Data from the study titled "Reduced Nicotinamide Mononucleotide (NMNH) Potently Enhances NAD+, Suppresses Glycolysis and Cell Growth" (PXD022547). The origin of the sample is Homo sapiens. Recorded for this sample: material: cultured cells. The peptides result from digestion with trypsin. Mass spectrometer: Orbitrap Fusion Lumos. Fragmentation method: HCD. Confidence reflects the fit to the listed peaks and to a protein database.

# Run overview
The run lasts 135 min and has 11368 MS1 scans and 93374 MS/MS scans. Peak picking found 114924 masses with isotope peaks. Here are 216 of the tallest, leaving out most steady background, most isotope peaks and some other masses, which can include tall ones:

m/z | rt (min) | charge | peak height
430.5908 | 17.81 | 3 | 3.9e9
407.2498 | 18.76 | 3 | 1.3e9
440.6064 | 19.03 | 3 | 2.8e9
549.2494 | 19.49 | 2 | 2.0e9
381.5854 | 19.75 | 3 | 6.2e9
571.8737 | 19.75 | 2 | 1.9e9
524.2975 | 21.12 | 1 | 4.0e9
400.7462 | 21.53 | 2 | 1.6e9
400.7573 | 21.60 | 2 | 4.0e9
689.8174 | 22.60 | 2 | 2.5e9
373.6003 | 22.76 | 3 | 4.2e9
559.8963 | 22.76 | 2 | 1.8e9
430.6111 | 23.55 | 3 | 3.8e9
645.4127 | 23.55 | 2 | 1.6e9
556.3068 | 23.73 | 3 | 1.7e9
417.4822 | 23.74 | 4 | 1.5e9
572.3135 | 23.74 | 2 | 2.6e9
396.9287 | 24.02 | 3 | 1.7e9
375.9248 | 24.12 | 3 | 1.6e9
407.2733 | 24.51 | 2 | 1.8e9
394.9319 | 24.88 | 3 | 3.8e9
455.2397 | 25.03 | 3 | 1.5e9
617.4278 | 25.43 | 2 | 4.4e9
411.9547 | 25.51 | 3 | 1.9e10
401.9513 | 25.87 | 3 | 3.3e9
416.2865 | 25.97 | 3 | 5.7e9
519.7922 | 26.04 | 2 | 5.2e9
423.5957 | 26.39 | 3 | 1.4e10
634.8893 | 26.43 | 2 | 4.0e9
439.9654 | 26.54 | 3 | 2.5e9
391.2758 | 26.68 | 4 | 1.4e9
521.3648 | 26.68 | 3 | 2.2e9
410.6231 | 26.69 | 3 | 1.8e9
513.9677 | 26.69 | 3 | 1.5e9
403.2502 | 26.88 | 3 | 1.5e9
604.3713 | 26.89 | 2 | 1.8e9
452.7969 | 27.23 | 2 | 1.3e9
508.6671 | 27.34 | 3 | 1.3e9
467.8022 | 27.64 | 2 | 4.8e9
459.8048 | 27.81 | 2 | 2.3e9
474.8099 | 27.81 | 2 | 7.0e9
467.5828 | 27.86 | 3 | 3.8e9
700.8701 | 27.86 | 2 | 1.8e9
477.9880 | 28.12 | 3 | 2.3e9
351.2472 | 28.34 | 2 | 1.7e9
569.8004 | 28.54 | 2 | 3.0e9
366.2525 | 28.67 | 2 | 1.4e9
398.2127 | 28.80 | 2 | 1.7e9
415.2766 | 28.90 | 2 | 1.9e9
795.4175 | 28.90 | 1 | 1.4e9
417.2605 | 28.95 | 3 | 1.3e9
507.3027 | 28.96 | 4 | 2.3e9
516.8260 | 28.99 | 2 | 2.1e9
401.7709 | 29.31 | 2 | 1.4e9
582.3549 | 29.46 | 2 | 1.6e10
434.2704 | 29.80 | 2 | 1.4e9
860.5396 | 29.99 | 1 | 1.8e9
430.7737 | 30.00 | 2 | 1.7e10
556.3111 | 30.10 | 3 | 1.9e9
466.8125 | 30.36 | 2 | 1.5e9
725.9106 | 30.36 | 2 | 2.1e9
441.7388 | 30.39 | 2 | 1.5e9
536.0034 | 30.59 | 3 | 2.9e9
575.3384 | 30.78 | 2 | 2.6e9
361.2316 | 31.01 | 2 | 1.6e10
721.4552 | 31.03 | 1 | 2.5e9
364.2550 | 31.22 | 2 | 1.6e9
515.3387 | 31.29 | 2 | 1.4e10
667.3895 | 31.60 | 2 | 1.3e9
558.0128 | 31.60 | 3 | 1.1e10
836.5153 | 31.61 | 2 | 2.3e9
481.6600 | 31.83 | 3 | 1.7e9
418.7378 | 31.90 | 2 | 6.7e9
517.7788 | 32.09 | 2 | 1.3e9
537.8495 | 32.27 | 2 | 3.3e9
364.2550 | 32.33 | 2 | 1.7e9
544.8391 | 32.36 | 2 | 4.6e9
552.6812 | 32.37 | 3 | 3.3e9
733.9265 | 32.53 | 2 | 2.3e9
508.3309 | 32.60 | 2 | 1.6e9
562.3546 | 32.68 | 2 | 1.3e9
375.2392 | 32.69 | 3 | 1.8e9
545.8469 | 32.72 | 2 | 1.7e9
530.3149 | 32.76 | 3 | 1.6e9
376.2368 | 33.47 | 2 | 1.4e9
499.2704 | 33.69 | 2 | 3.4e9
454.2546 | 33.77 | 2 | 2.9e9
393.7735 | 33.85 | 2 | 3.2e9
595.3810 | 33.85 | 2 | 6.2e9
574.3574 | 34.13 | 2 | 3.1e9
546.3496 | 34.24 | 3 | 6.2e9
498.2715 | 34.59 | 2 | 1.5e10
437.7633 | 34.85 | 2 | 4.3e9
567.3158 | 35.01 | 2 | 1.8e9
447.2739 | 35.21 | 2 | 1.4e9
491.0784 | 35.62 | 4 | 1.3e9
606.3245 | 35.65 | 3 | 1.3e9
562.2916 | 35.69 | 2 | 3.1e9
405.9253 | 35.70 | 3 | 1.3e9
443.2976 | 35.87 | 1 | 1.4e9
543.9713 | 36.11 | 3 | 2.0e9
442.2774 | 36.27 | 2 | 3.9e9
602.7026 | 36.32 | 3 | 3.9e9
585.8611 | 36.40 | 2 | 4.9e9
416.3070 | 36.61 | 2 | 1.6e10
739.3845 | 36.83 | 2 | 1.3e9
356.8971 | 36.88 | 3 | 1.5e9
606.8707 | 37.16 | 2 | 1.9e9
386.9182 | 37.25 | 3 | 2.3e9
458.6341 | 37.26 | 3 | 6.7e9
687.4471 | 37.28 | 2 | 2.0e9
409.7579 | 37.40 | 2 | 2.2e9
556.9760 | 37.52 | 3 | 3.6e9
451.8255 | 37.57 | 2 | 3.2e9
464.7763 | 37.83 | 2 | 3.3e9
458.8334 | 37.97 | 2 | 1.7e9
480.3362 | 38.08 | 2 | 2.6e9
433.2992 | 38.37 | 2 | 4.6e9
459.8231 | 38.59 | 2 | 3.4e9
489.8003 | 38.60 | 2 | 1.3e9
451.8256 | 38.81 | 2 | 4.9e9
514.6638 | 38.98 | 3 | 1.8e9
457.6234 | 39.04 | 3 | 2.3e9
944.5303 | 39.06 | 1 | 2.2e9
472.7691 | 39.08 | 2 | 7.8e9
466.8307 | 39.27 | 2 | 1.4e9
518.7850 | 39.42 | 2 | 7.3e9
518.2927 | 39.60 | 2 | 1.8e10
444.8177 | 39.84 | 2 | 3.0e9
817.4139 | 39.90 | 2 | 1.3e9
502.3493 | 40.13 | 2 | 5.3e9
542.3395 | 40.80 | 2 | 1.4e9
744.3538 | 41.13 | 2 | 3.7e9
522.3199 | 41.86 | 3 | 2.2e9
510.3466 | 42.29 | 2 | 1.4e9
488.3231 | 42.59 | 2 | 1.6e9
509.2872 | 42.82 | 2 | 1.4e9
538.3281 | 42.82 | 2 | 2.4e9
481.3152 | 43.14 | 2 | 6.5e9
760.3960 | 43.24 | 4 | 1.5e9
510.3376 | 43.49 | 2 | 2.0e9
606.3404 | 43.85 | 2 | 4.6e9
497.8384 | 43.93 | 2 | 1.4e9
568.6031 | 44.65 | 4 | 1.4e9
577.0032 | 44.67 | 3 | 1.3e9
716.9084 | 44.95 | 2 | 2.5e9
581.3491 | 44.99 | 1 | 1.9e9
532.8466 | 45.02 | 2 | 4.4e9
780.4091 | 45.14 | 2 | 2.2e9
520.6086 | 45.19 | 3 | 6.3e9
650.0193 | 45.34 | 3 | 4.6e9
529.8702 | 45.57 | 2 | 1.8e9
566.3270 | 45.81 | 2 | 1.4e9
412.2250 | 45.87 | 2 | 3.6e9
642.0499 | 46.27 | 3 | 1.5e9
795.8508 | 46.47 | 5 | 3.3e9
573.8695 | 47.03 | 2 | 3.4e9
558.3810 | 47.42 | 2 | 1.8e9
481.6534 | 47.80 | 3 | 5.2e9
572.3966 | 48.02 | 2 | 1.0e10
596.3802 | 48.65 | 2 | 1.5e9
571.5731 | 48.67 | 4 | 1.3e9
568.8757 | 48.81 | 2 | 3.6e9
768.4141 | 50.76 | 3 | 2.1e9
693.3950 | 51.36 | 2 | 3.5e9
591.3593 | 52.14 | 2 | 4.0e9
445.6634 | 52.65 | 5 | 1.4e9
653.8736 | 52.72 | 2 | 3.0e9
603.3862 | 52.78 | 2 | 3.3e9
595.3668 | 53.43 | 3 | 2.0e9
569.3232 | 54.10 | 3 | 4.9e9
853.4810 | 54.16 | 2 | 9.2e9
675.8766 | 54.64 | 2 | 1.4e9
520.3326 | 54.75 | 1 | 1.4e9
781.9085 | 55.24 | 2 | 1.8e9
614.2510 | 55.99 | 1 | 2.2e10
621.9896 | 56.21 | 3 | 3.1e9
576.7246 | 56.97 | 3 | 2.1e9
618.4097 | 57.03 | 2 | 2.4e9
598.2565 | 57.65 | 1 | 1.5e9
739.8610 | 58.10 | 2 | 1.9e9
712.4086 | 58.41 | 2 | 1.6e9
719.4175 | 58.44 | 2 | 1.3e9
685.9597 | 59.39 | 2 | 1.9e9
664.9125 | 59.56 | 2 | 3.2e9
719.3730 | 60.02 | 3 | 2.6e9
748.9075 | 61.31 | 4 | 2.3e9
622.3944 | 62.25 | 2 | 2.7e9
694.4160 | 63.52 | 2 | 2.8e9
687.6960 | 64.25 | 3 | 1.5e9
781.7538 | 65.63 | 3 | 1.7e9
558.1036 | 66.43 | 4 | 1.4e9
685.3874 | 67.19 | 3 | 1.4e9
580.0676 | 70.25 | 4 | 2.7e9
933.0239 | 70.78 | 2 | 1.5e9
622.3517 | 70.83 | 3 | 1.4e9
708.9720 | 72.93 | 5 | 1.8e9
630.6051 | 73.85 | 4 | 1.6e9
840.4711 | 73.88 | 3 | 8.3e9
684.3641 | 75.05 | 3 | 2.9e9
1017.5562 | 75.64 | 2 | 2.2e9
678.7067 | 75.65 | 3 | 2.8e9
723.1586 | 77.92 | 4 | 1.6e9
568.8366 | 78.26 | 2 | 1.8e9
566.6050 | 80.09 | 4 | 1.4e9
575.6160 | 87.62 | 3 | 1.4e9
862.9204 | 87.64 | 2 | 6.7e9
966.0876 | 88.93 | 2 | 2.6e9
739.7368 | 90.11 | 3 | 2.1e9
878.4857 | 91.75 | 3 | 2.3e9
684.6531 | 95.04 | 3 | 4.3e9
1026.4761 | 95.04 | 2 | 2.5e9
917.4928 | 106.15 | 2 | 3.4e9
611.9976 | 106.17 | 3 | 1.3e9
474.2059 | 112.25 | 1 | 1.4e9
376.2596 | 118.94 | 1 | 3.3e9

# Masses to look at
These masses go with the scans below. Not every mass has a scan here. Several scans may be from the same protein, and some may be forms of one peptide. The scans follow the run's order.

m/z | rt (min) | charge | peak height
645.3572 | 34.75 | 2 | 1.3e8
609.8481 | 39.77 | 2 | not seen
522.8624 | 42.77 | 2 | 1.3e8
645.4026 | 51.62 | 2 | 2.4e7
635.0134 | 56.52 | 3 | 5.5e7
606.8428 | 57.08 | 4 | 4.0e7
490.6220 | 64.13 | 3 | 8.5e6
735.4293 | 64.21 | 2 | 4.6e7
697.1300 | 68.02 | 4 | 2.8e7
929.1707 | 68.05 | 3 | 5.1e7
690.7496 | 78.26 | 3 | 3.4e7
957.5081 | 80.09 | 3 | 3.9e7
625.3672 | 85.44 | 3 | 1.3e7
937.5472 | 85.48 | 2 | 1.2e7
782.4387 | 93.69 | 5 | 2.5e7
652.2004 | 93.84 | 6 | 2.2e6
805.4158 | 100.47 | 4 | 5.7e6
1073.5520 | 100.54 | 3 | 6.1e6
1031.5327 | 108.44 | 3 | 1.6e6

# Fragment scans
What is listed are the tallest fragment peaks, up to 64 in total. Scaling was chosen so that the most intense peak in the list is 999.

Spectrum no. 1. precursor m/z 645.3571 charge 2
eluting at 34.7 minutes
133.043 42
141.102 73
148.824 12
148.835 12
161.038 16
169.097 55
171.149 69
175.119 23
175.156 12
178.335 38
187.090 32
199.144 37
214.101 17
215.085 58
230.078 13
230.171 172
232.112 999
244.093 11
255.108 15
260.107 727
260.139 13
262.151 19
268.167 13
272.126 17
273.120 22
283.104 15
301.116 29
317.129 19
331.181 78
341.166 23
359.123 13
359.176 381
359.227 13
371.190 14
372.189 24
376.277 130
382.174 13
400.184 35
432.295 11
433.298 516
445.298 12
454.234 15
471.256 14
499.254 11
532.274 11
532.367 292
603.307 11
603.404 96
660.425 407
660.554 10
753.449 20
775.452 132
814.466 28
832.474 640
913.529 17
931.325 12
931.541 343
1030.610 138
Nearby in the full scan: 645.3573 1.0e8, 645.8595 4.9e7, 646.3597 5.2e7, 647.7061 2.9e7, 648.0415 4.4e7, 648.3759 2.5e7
Peak identities: 376.277 = y1 | 433.298 = y2 | 532.367 = y3 | 603.404 = y4 | 660.425 = y5 | 775.452 = y6 | 832.474 = y7 | 931.541 = y8 | 1030.610 = y9 | 260.107 = b2 | 359.176 = b3 | 814.466 = y7-H2O | 913.529 = y8-H2O | 341.166 = b3-H2O | 133.043 = a1 | 232.112 = a2 | 331.181 = a3 | 171.149 = VV-CO internal | 199.144 = VV internal | 230.078 = GDG internal | 244.093 = DGA internal | 272.126 = VGD internal | 301.116 = GDGA internal | 371.190 = VVGD internal | 230.171 = cleaved tag
Peptide matches:
#1 C(+57.02)VVVGDGAVGK(+229.16) (prob. 0.99)

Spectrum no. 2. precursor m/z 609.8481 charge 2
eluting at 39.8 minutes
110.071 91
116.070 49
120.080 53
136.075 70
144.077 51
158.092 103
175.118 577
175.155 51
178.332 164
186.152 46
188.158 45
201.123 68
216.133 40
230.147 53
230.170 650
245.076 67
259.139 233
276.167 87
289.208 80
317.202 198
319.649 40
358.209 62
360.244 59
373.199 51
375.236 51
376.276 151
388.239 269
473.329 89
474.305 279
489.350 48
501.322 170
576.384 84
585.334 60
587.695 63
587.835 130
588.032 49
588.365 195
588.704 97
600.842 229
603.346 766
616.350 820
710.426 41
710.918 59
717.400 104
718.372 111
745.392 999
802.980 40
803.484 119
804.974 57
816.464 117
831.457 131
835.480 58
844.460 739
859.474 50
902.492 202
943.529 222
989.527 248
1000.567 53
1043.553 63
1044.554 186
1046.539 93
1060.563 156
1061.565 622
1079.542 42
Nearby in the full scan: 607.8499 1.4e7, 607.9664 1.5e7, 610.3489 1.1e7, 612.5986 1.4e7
Peak identities: 175.118 = y1 | 276.167 = y2 | 375.236 = y3 | 474.305 = y4 | 603.346 = y5 | 718.372 = y6 | 831.457 = y7 | 902.492 = y8 | 317.202 = b1 | 388.239 = b2 | 501.322 = b3 | 616.350 = b4 | 745.392 = b5 | 844.460 = b6 | 943.529 = b7 | 158.092 = y1-NH3 | 259.139 = y2-NH3 | 358.209 = y3-NH3 | 585.334 = y5-H2O | 289.208 = a1 | 360.244 = a2 | 473.329 = a3 | 717.400 = a5 | 816.464 = a6 | 600.842 = precursor-H2O(2+) | 201.123 = VT internal | 245.076 = N(+0.98)E internal | 230.170 = cleaved tag
Peptide matches:
#1 (+229.16)-SAIN(+0.98)EVVTR (prob. 0.99)

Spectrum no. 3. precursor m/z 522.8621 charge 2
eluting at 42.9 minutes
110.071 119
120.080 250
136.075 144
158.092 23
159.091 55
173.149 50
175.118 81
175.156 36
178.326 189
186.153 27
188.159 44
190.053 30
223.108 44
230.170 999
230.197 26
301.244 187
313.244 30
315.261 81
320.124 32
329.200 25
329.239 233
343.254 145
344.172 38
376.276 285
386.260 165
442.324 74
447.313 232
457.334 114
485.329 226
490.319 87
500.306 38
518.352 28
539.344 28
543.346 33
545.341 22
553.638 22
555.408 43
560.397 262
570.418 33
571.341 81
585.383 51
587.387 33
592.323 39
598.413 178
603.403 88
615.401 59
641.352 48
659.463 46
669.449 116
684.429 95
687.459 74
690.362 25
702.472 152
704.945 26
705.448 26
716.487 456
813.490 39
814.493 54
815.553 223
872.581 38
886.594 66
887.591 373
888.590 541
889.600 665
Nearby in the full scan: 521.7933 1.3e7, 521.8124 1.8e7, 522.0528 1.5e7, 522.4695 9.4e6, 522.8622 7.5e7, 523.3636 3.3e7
Peak identities: none
Peptide matches: not identified

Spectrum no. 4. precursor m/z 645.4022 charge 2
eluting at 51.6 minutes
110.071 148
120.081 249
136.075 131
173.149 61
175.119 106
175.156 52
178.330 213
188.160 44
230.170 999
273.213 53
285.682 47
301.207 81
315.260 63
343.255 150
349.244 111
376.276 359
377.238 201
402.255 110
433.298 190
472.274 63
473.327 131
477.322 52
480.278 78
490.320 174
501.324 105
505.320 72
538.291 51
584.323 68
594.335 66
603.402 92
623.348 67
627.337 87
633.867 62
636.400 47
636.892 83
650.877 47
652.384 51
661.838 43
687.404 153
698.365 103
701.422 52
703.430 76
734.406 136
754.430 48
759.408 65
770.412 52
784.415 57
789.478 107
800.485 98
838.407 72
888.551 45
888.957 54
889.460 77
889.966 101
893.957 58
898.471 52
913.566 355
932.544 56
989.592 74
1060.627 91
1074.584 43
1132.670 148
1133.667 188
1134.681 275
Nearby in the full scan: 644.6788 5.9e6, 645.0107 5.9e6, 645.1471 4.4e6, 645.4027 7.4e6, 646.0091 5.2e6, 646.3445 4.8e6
Peak identities: 376.276 = y1 | 490.320 = y2 | 603.402 = y3 | 789.478 = y4 | 888.551 = y5 | 989.592 = y6 | 301.207 = b1 | 402.255 = b2 | 501.324 = b3 | 687.404 = b4 | 800.485 = b5 | 273.213 = a1 | 473.327 = a3 | 636.400 = precursor-H2O(2+) | 636.892 = precursor-NH3(2+) | 230.170 = cleaved tag
Peptide matches:
#1 (+229.16)-ATVWINK(+229.16) (prob. 0.99)

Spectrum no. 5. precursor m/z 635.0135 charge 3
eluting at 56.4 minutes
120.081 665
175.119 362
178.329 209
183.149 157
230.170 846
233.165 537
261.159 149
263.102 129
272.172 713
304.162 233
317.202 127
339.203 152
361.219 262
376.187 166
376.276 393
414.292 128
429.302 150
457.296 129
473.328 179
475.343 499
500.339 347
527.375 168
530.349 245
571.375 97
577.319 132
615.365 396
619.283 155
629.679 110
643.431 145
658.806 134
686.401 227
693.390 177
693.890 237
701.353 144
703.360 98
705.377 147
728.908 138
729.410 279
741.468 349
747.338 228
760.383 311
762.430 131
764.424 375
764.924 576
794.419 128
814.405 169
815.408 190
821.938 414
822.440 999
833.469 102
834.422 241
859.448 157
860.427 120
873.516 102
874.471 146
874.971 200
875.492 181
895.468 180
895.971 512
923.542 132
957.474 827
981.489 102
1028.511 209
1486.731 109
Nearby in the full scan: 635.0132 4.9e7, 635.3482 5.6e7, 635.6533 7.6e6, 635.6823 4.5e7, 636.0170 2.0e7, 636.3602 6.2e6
Peak identities: none
Peptide matches: unidentified

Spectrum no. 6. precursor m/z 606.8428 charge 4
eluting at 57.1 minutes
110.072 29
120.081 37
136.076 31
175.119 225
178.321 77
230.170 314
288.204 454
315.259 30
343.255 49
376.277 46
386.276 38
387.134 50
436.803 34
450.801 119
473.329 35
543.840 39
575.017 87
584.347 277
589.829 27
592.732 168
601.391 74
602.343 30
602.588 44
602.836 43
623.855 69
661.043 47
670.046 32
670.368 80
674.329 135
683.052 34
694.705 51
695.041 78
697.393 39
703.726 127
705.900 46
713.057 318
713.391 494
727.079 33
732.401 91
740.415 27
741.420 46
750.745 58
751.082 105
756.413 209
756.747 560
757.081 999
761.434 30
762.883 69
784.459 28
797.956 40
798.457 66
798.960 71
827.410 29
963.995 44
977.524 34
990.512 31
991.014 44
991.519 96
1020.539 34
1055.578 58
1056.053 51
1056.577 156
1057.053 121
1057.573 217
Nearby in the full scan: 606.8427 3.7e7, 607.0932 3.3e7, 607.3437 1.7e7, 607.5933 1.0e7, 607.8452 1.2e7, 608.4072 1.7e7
Peak identities: 175.119 = y1 | 288.204 = y2 | 674.329 = y5 | 589.829 = y7(2+) | 762.883 = y9(2+) | 827.410 = y10(2+) | 694.705 = y12(3+) | 343.255 = b1 | 386.276 = b3(2+) | 450.801 = b4(2+) | 543.840 = b5(2+) | 623.855 = b6(2+) | 697.393 = b7(2+) | 584.347 = b8(3+) | 670.046 = b10(3+) | 713.057 = b11(3+) | 750.745 = b12(3+) | 315.259 = a1 | 602.343 = precursor-H2O(4+) | 602.588 = precursor-NH3(4+) | 387.134 = PC(+57.02)E internal | 120.081 = imm(F) | 230.170 = cleaved tag | 602.836 = precursor-NH3(4+) iso1 | 695.041 = y12(3+) iso1 | 713.391 = b11(3+) iso1 | 751.082 = b12(3+) iso1
Peptide matches:
#1 (+229.16)-LAK(+229.16)EWC(+57.02)FK(+229.16)PC(+57.02)EIR (prob. 0.99)

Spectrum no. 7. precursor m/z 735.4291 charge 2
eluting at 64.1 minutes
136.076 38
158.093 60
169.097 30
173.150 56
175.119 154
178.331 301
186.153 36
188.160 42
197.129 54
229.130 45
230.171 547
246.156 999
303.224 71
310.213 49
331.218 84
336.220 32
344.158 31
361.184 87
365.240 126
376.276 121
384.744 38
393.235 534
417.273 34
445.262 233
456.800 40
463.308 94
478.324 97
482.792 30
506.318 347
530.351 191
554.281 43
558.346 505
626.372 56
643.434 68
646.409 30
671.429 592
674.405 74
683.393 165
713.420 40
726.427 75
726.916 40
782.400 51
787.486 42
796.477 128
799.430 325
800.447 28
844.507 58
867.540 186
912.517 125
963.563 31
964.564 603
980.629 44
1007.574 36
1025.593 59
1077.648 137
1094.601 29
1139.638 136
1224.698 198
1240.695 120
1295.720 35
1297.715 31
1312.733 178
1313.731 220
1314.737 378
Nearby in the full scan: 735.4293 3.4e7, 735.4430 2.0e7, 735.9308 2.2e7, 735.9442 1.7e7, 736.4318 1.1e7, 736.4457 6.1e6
Peak identities: 175.119 = y1 | 246.156 = y2 | 361.184 = y3 | 799.430 = y7 | 912.517 = y8 | 1025.593 = y9 | 1139.638 = y10 | 331.218 = b1 | 445.262 = b2 | 558.346 = b3 | 671.429 = b4 | 867.540 = b6 | 980.629 = b7 | 1224.698 = b9 | 158.093 = y1-NH3 | 229.130 = y2-NH3 | 344.158 = y3-NH3 | 782.400 = y7-NH3 | 1007.574 = y9-H2O | 303.224 = a1 | 417.273 = a2 | 530.351 = a3 | 643.434 = a4 | 726.427 = precursor-H2O(2+) | 726.916 = precursor-NH3(2+) | 197.129 = PV internal | 310.213 = IPV internal | 554.281 = PVIED internal | 230.171 = cleaved tag
Peptide matches:
#1 (+229.16)-TNIIPVIEDAR (prob. 0.90)
#2 (+229.16)-TNIIPVLEDAR (prob. 0.05)
Leucine and isoleucine cannot be told apart here.
Probable co-eluting peptide: (+229.16)-YLPALGYSK(+229.16) [z=2] - 376.276 = y1 | 463.308 = y2 | 506.318 = b2 | 626.372 = y3 | 674.405 = b4 | 683.393 = y4 | 787.486 = b5 | 796.477 = y5 | 964.564 = y7 | 1077.648 = y8

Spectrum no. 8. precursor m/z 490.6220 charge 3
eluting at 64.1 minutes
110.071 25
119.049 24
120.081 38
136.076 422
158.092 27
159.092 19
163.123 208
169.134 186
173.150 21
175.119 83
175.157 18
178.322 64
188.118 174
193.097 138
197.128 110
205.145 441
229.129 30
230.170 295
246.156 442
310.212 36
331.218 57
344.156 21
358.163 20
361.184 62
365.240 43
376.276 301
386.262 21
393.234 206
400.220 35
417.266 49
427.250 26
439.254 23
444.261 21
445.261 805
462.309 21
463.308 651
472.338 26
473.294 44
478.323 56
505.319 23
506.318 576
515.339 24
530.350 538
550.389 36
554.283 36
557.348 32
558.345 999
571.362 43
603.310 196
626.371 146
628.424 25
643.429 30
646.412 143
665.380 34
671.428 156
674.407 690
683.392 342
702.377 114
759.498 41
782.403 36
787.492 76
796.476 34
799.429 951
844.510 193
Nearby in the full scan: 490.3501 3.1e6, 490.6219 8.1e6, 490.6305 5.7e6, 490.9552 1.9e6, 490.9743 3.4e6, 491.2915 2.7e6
The same neutral mass as scan 7, in a different charge state and at about the same time. Recurring here: that scan's b1, b2, b3, b4, y1, y2, y3 and y7.
Peak identities: 175.119 = y1 | 246.156 = y2 | 361.184 = y3 | 603.310 = y5 | 702.377 = y6 | 799.429 = y7 | 400.220 = y7(2+) | 331.218 = b1 | 445.261 = b2 | 558.345 = b3 | 671.428 = b4 | 158.092 = y1-NH3 | 229.129 = y2-NH3 | 344.156 = y3-NH3 | 782.403 = y7-NH3 | 427.250 = b2-H2O | 417.266 = a2 | 530.350 = a3 | 169.134 = PV-CO internal | 197.128 = PV internal | 310.212 = IPV internal | 358.163 = IED internal | 439.254 = PVIE internal | 554.283 = PVIED internal | 230.170 = cleaved tag
Peptide matches:
#1 (+229.16)-TNIIPVIEDAR (prob. 0.90)
#2 (+229.16)-TNIIPVLEDAR (prob. 0.05)
Leucine and isoleucine cannot be told apart here.
Probable co-eluting peptide: (+229.16)-YLPALGYSK(+229.16) [z=3] - 376.276 = y1 | 463.308 = y2 | 506.318 = b2 | 626.371 = y3 | 674.407 = b4 | 683.392 = y4 | 787.492 = b5 | 796.476 = y5 | 844.510 = b6

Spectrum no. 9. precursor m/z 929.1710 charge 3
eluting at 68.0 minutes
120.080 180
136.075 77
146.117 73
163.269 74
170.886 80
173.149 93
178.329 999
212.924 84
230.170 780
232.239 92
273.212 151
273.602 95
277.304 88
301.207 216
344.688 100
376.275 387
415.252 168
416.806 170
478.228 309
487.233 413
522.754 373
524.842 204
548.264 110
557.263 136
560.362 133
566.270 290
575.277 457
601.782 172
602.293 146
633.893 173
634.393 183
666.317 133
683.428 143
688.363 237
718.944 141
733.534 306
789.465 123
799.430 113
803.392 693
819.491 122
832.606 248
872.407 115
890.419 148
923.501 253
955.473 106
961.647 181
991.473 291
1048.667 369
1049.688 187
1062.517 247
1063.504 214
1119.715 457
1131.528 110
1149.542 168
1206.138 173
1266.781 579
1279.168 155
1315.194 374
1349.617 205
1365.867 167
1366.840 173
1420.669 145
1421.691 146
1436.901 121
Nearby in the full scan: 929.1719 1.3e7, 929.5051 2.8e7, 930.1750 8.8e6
Peak identities: 376.275 = y1 | 733.534 = y2 | 832.606 = y3 | 416.806 = y3(2+) | 961.647 = y4 | 1048.667 = y5 | 524.842 = y5(2+) | 1119.715 = y6 | 560.362 = y6(2+) | 1266.781 = y7 | 633.893 = y7(2+) | 1365.867 = y8 | 683.428 = y8(2+) | 1436.901 = y9 | 718.944 = y9(2+) | 301.207 = b1 | 415.252 = b2 | 575.277 = b3 | 688.363 = b4 | 803.392 = b5 | 890.419 = b6 | 991.473 = b7 | 1062.517 = b8 | 1149.542 = b9 | 1349.617 = b11 | 1420.669 = b12 | 557.263 = b3-H2O | 872.407 = b6-H2O | 1131.528 = b9-H2O | 273.212 = a1 | 923.501 = precursor-NH3(3+) | 120.080 = imm(F) | 230.170 = cleaved tag | 634.393 = y7(2+) iso1
Peptide matches:
#1 (+229.16)-ANC(+57.02)IDSTASAEAVFASEVK(+229.16)K(+229.16) (prob. 0.99)

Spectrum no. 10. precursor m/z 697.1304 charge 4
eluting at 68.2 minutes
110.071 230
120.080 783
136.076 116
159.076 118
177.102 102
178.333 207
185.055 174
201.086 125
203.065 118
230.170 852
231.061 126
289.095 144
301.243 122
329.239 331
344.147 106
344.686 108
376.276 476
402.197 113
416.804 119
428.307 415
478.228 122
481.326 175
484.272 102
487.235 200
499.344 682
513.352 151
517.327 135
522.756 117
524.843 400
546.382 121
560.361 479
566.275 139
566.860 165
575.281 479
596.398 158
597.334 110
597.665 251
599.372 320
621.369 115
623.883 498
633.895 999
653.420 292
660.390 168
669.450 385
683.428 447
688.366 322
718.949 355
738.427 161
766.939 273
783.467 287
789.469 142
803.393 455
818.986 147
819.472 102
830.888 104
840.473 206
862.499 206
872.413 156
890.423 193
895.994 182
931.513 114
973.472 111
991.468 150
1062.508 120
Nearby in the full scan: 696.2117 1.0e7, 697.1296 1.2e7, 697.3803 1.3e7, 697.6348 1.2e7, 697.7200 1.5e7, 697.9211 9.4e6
The same neutral mass as scan 9, at another charge and at about the same time. Shared peaks include scan 9's b8, y1, y3(2+), y5(2+), y6(2+), y7(2+), y8(2+) and y9(2+).
Peak identities: 376.276 = y1 | 416.804 = y3(2+) | 481.326 = y4(2+) | 524.843 = y5(2+) | 560.361 = y6(2+) | 633.895 = y7(2+) | 683.428 = y8(2+) | 718.949 = y9(2+) | 783.467 = y10(2+) | 818.986 = y11(2+) | 862.499 = y12(2+) | 575.281 = b3 | 688.366 = b4 | 803.393 = b5 | 890.423 = b6 | 991.468 = b7 | 1062.508 = b8 | 872.413 = b6-H2O | 159.076 = AS internal | 185.055 = DS-H2O internal | 201.086 = AE internal | 203.065 = DS internal | 120.080 = imm(F) | 230.170 = cleaved tag
Peptide matches:
#1 (+229.16)-ANC(+57.02)IDSTASAEAVFASEVK(+229.16)K(+229.16) (prob. 0.99)

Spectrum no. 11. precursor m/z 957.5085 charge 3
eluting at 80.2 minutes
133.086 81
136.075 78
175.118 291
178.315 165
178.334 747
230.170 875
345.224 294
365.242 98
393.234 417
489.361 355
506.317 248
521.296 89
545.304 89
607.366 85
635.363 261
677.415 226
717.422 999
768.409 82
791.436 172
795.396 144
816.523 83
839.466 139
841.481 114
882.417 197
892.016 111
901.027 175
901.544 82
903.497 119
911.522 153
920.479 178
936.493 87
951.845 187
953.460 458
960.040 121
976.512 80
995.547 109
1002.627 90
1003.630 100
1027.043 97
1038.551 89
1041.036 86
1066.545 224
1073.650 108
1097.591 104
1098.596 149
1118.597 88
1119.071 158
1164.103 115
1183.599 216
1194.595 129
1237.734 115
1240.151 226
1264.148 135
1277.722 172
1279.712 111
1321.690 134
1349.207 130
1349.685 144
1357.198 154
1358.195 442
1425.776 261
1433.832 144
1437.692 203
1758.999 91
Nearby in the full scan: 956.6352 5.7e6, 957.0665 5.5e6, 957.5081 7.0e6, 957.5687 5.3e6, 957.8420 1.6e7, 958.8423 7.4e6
Peak identities: 175.118 = y1 | 345.224 = y3 | 545.304 = y5 | 791.436 = y7 | 920.479 = y8 | 1277.722 = y9 | 1433.832 = y11 | 717.422 = y11(2+) | 1038.551 = y17(2+) | 1118.597 = y18(2+) | 393.234 = b1 | 506.317 = b2 | 635.363 = b3 | 795.396 = b4 | 882.417 = b5 | 953.460 = b6 | 1066.545 = b7 | 1194.595 = b8 | 1437.692 = b10 | 365.242 = a1 | 607.366 = a3 | 951.845 = precursor-NH3(3+) | 136.075 = imm(Y) | 230.170 = cleaved tag
Peptide matches:
#1 (+229.16)-YLEC(+57.02)SALQQDGVK(+229.16)EVFAEAVR (prob. 0.99)

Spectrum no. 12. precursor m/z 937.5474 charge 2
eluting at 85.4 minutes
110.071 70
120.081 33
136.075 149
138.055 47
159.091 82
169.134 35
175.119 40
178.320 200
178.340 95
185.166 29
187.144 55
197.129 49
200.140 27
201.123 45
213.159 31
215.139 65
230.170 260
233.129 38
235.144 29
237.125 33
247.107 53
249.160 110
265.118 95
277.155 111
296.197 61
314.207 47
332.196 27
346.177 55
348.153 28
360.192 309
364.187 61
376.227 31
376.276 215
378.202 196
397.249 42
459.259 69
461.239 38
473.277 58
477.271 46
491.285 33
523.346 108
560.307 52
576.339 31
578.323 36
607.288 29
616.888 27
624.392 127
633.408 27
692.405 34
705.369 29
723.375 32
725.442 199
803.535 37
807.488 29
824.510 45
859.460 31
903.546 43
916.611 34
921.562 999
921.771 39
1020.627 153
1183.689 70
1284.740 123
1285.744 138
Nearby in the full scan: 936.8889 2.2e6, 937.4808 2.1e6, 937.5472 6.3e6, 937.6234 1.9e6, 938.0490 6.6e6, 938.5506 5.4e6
Peak identities: 376.276 = y1 | 523.346 = y2 | 624.392 = y3 | 725.442 = y4 | 824.510 = y5 | 921.562 = y6 | 1020.627 = y7 | 1183.689 = y8 | 1284.740 = y9 | 692.405 = y10(2+) | 277.155 = b2 | 378.202 = b3 | 491.285 = b4 | 807.488 = y5-NH3 | 903.546 = y6-H2O | 360.192 = b3-H2O | 473.277 = b4-H2O | 249.160 = a2 | 169.134 = VP-CO internal | 185.166 = LV-CO internal | 187.144 = TL-CO internal | 197.129 = VP internal | 201.123 = VT internal | 213.159 = LV internal | 215.139 = TL internal | 237.125 = YT-CO internal | 247.107 = YT-H2O internal | 265.118 = YT internal | 296.197 = VPV internal | 314.207 = TLV internal | 346.177 = VTY-H2O internal | 364.187 = VTY internal | 459.259 = YVPV internal | 461.239 = TYVP internal | 477.271 = YTLV internal | 120.081 = imm(F) | 136.075 = imm(Y) | 230.170 = cleaved tag | 1285.744 = y9 iso1
Peptide matches:
#1 LYTLVTYVPVTTFK(+229.16) (prob. 0.99)

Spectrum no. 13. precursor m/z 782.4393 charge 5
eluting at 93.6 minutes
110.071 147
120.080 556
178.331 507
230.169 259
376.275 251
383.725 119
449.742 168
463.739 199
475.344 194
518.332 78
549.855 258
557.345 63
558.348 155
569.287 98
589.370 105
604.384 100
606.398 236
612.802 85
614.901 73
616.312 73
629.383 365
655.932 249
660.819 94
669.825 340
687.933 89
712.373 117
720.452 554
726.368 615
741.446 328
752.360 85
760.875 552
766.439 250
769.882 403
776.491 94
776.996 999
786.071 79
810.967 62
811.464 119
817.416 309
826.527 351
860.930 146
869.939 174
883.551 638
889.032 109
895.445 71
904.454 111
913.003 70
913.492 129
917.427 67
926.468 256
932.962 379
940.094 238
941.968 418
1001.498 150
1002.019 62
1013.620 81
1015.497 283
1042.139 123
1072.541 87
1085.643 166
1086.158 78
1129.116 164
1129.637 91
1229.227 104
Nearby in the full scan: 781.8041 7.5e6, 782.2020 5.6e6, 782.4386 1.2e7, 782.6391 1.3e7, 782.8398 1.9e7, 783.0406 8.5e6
Peak identities: 376.275 = y1 | 475.344 = y2 | 604.384 = y3 | 741.446 = y4 | 549.855 = y5(2+) | 606.398 = y6(2+) | 655.932 = y7(2+) | 720.452 = y8(2+) | 776.996 = y9(2+) | 518.332 = y9(3+) | 826.527 = y10(2+) | 883.551 = y11(2+) | 589.370 = y11(3+) | 940.094 = y12(2+) | 1013.620 = y13(2+) | 1042.139 = y14(2+) | 1229.227 = y18(2+) | 558.348 = b4 | 629.383 = b5 | 766.439 = b6 | 383.725 = b6(2+) | 926.468 = b7 | 463.739 = b7(2+) | 569.287 = b9(2+) | 612.802 = b10(2+) | 669.825 = b11(2+) | 726.368 = b12(2+) | 769.882 = b13(2+) | 869.939 = b15(2+) | 941.968 = b17(2+) | 1015.497 = b18(2+) | 660.819 = b11-H2O(2+) | 760.875 = b13-H2O(2+) | 817.416 = b14-H2O(2+) | 860.930 = b15-H2O(2+) | 904.454 = b16-H2O(2+) | 932.962 = b17-H2O(2+) | 110.071 = imm(H) | 120.080 = imm(F) | 230.169 = cleaved tag
Peptide matches:
#1 (+229.16)-GASIAHC(+57.02)PNSNLSLSSGFLNVLEVLK(+229.16)HEVK(+229.16) (prob. 0.99)

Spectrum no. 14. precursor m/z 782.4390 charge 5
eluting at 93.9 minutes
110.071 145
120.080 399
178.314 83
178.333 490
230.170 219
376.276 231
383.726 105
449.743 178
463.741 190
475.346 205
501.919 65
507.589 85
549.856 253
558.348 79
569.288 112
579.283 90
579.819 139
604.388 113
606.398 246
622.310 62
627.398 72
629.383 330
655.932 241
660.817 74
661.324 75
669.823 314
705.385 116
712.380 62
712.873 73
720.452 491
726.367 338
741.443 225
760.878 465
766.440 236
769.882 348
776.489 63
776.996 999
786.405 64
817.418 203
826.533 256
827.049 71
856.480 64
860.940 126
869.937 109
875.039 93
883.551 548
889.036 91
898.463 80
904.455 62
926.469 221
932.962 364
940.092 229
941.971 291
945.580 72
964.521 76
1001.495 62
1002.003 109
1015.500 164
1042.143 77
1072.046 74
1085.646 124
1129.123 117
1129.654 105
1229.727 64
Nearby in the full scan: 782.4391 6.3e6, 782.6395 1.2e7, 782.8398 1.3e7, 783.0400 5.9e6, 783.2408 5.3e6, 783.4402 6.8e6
The same precursor as scan 13 and at about the same time. Shared peaks include scan 13's y6(2+), y7(2+), y8(2+), y9(2+), y10(2+), y11(2+), y12(2+) and y14(2+).
Peak identities: 376.276 = y1 | 475.346 = y2 | 604.388 = y3 | 741.443 = y4 | 549.856 = y5(2+) | 606.398 = y6(2+) | 655.932 = y7(2+) | 720.452 = y8(2+) | 776.996 = y9(2+) | 826.533 = y10(2+) | 883.551 = y11(2+) | 940.092 = y12(2+) | 1042.143 = y14(2+) | 1085.646 = y15(2+) | 558.348 = b4 | 629.383 = b5 | 766.440 = b6 | 383.726 = b6(2+) | 926.469 = b7 | 463.741 = b7(2+) | 569.288 = b9(2+) | 669.823 = b11(2+) | 726.367 = b12(2+) | 769.882 = b13(2+) | 869.937 = b15(2+) | 941.971 = b17(2+) | 1015.500 = b18(2+) | 1072.046 = b19(2+) | 875.039 = y11-NH3(2+) | 660.817 = b11-H2O(2+) | 760.878 = b13-H2O(2+) | 817.418 = b14-H2O(2+) | 860.940 = b15-H2O(2+) | 904.455 = b16-H2O(2+) | 932.962 = b17-H2O(2+) | 110.071 = imm(H) | 120.080 = imm(F) | 230.170 = cleaved tag | 661.324 = b11-H2O(2+) iso1
Peptide matches:
#1 (+229.16)-GASIAHC(+57.02)PNSNLSLSSGFLNVLEVLK(+229.16)HEVK(+229.16) (prob. 0.99)

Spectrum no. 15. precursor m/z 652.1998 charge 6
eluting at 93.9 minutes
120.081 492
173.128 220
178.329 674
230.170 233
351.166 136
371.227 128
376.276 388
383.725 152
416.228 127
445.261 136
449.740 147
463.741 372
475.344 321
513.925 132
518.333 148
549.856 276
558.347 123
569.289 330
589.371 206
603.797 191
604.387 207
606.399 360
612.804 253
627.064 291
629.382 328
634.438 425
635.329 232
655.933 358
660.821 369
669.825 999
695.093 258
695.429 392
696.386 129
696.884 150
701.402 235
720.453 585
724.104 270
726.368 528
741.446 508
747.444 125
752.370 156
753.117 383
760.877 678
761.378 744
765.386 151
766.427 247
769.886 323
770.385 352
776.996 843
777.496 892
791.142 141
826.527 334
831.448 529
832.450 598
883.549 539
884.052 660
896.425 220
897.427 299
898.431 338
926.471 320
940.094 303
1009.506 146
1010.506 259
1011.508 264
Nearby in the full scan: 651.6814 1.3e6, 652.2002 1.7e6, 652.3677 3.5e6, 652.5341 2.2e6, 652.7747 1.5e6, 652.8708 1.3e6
Same neutral mass as scan 14, in a different charge state and at about the same time. Recurring here: that scan's y5(2+), y6(2+), y7(2+), y8(2+), y9(2+), y10(2+), y11(2+) and y12(2+).
Peak identities: 376.276 = y1 | 475.344 = y2 | 604.387 = y3 | 741.446 = y4 | 371.227 = y4(2+) | 549.856 = y5(2+) | 606.399 = y6(2+) | 655.933 = y7(2+) | 720.453 = y8(2+) | 776.996 = y9(2+) | 518.333 = y9(3+) | 826.527 = y10(2+) | 883.549 = y11(2+) | 589.371 = y11(3+) | 940.094 = y12(2+) | 627.064 = y12(3+) | 695.093 = y14(3+) | 724.104 = y15(3+) | 753.117 = y16(3+) | 445.261 = b3 | 558.347 = b4 | 629.382 = b5 | 383.725 = b6(2+) | 926.471 = b7 | 463.741 = b7(2+) | 569.289 = b9(2+) | 612.804 = b10(2+) | 669.825 = b11(2+) | 726.368 = b12(2+) | 769.886 = b13(2+) | 603.797 = b10-H2O(2+) | 660.821 = b11-H2O(2+) | 760.877 = b13-H2O(2+) | 120.081 = imm(F) | 230.170 = cleaved tag | 695.429 = y14(3+) iso1 | 761.378 = b13-H2O(2+) iso1 | 770.385 = b13(2+) iso1 | 777.496 = y9(2+) iso1 | 884.052 = y11(2+) iso1
Peptide matches:
#1 (+229.16)-GASIAHC(+57.02)PNSNLSLSSGFLNVLEVLK(+229.16)HEVK(+229.16) (prob. 0.99)

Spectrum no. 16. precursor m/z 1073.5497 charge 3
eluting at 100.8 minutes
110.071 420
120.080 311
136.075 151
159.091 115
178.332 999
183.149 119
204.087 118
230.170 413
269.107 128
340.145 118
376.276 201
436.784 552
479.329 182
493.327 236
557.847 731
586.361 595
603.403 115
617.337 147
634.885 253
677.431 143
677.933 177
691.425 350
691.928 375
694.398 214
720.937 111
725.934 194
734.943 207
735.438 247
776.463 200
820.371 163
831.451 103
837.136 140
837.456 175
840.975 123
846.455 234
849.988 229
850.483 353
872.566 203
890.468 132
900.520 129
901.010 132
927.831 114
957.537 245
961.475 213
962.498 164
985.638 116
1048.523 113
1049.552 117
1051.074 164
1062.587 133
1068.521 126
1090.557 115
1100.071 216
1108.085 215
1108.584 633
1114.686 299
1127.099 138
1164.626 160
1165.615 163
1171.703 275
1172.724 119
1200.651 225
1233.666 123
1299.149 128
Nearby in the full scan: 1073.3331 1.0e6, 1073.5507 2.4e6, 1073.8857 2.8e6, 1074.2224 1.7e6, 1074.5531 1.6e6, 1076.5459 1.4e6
Peak identities: 961.475 = y8 | 1048.523 = y9 | 694.398 = b4 | 1233.666 = b9 | 120.080 = imm(F) | 136.075 = imm(Y) | 230.170 = cleaved tag
Peptide matches:
#1 (+229.16)-TLSYPQTNVFVIC(+57.02)FSIASPPSYENVR (prob. 0.60)

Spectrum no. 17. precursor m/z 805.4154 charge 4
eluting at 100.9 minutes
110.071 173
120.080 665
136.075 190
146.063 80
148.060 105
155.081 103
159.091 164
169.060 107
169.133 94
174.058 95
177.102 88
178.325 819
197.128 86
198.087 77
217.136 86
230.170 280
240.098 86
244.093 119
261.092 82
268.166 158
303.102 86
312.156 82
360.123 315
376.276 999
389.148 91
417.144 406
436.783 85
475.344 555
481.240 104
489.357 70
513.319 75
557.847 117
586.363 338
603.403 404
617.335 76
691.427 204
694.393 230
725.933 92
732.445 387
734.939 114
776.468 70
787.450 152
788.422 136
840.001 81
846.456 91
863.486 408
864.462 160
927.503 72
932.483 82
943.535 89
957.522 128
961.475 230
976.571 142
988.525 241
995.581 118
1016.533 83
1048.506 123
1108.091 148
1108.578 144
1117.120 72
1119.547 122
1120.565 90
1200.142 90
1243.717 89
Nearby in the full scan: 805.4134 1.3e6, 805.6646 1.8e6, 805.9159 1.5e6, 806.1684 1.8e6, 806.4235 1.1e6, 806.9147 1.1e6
Peak identities: 961.475 = y8 | 481.240 = y8(2+) | 1048.506 = y9 | 1119.547 = y10 | 694.393 = b4 | 513.319 = b3-H2O | 120.080 = imm(F) | 136.075 = imm(Y) | 230.170 = cleaved tag
Peptide matches:
#1 (+229.16)-TLSYPQTNVFVIC(+57.02)FSIASPPSYENVR (prob. 0.60)

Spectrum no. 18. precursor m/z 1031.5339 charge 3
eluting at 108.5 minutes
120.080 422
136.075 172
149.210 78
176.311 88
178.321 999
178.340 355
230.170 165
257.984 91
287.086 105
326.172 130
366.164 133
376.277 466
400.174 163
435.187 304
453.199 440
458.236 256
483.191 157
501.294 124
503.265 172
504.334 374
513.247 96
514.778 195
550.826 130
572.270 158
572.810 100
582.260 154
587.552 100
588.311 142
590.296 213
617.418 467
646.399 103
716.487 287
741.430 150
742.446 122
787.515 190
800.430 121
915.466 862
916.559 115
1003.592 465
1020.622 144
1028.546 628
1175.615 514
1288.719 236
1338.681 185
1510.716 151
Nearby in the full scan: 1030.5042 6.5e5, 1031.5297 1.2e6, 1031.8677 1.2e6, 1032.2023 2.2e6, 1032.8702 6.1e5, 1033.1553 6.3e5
Peak identities: 376.277 = y1 | 504.334 = y2 | 617.418 = y3 | 716.487 = y4 | 787.515 = y5 | 916.559 = y6 | 1003.592 = y7 | 1288.719 = y10 | 503.265 = b3 | 590.296 = b4 | 800.430 = b6 | 915.466 = b7 | 1028.546 = b8 | 1175.615 = b9 | 1338.681 = b10 | 1510.716 = b12 | 326.172 = PID internal | 120.080 = imm(F) | 136.075 = imm(Y) | 230.170 = cleaved tag
Peptide matches:
#1 (+229.16)-ASDSPIDLFYGDFFGDISEAVIQK(+229.16) (prob. 0.99)

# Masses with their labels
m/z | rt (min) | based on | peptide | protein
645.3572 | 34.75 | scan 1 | C(+57.02)VVVGDGAVGK(+229.16) | RHOG (or a close relative)
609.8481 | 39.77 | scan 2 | (+229.16)-SAIN(+0.98)EVVTR | RPL31
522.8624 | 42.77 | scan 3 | unknown | -
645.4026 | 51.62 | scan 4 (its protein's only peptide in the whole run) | (+229.16)-ATVWINK(+229.16) | NANP (rests on one peptide)
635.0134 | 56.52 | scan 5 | unknown | -
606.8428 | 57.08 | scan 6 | (+229.16)-LAK(+229.16)EWC(+57.02)FK(+229.16)PC(+57.02)EIR | GDA
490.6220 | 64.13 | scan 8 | (+229.16)-TNIIPVIEDAR | FBL (or a close relative)
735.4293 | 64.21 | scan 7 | (+229.16)-TNIIPVIEDAR | FBL (or a close relative)
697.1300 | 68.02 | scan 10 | (+229.16)-ANC(+57.02)IDSTASAEAVFASEVK(+229.16)K(+229.16) | FBL
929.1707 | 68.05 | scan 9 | (+229.16)-ANC(+57.02)IDSTASAEAVFASEVK(+229.16)K(+229.16) | FBL
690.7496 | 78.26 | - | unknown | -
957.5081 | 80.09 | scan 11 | (+229.16)-YLEC(+57.02)SALQQDGVK(+229.16)EVFAEAVR | RHOG
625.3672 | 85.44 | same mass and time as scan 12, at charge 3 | LYTLVTYVPVTTFK(+229.16) | RPL31
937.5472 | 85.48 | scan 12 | LYTLVTYVPVTTFK(+229.16) | RPL31
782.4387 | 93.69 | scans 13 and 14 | (+229.16)-GASIAHC(+57.02)PNSNLSLSSGFLNVLEVLK(+229.16)HEVK(+229.16) | GDA
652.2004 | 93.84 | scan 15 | (+229.16)-GASIAHC(+57.02)PNSNLSLSSGFLNVLEVLK(+229.16)HEVK(+229.16) | GDA
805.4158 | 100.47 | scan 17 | (+229.16)-TLSYPQTNVFVIC(+57.02)FSIASPPSYENVR (uncertain) | RHOG, if the peptide is right
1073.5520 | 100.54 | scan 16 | (+229.16)-TLSYPQTNVFVIC(+57.02)FSIASPPSYENVR (uncertain) | RHOG, if the peptide is right
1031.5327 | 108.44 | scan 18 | (+229.16)-ASDSPIDLFYGDFFGDISEAVIQK(+229.16) | GDA

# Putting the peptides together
- Scans 1 and 11: 2 peptides of Rho-related GTP-binding protein RhoG (RHOG, P84095). These scans cover residues 6-16 and 154-174 of its 191 residues. 1 of the peptides could also come from a close relative. Scans 16 and 17 may belong here too.
- Scans 2 and 12: 2 peptides of Large ribosomal subunit protein eL31 (RPL31, P62899). These scans cover residues 15-23 and 102-115 of its 125 residues.
- Scans 6, 13, 14, 15 and 18: 3 peptides of Guanine deaminase (GDA, Q9Y2T3). These scans cover residues 54-66, 295-324 and 404-427 of its 454 residues.
- Scans 7, 8, 9 and 10: 2 peptides of rRNA 2'-O-methyltransferase fibrillarin (FBL, P22087). These scans cover residues 208-218 and 266-285 of its 321 residues. 1 of the peptides could also come from a close relative.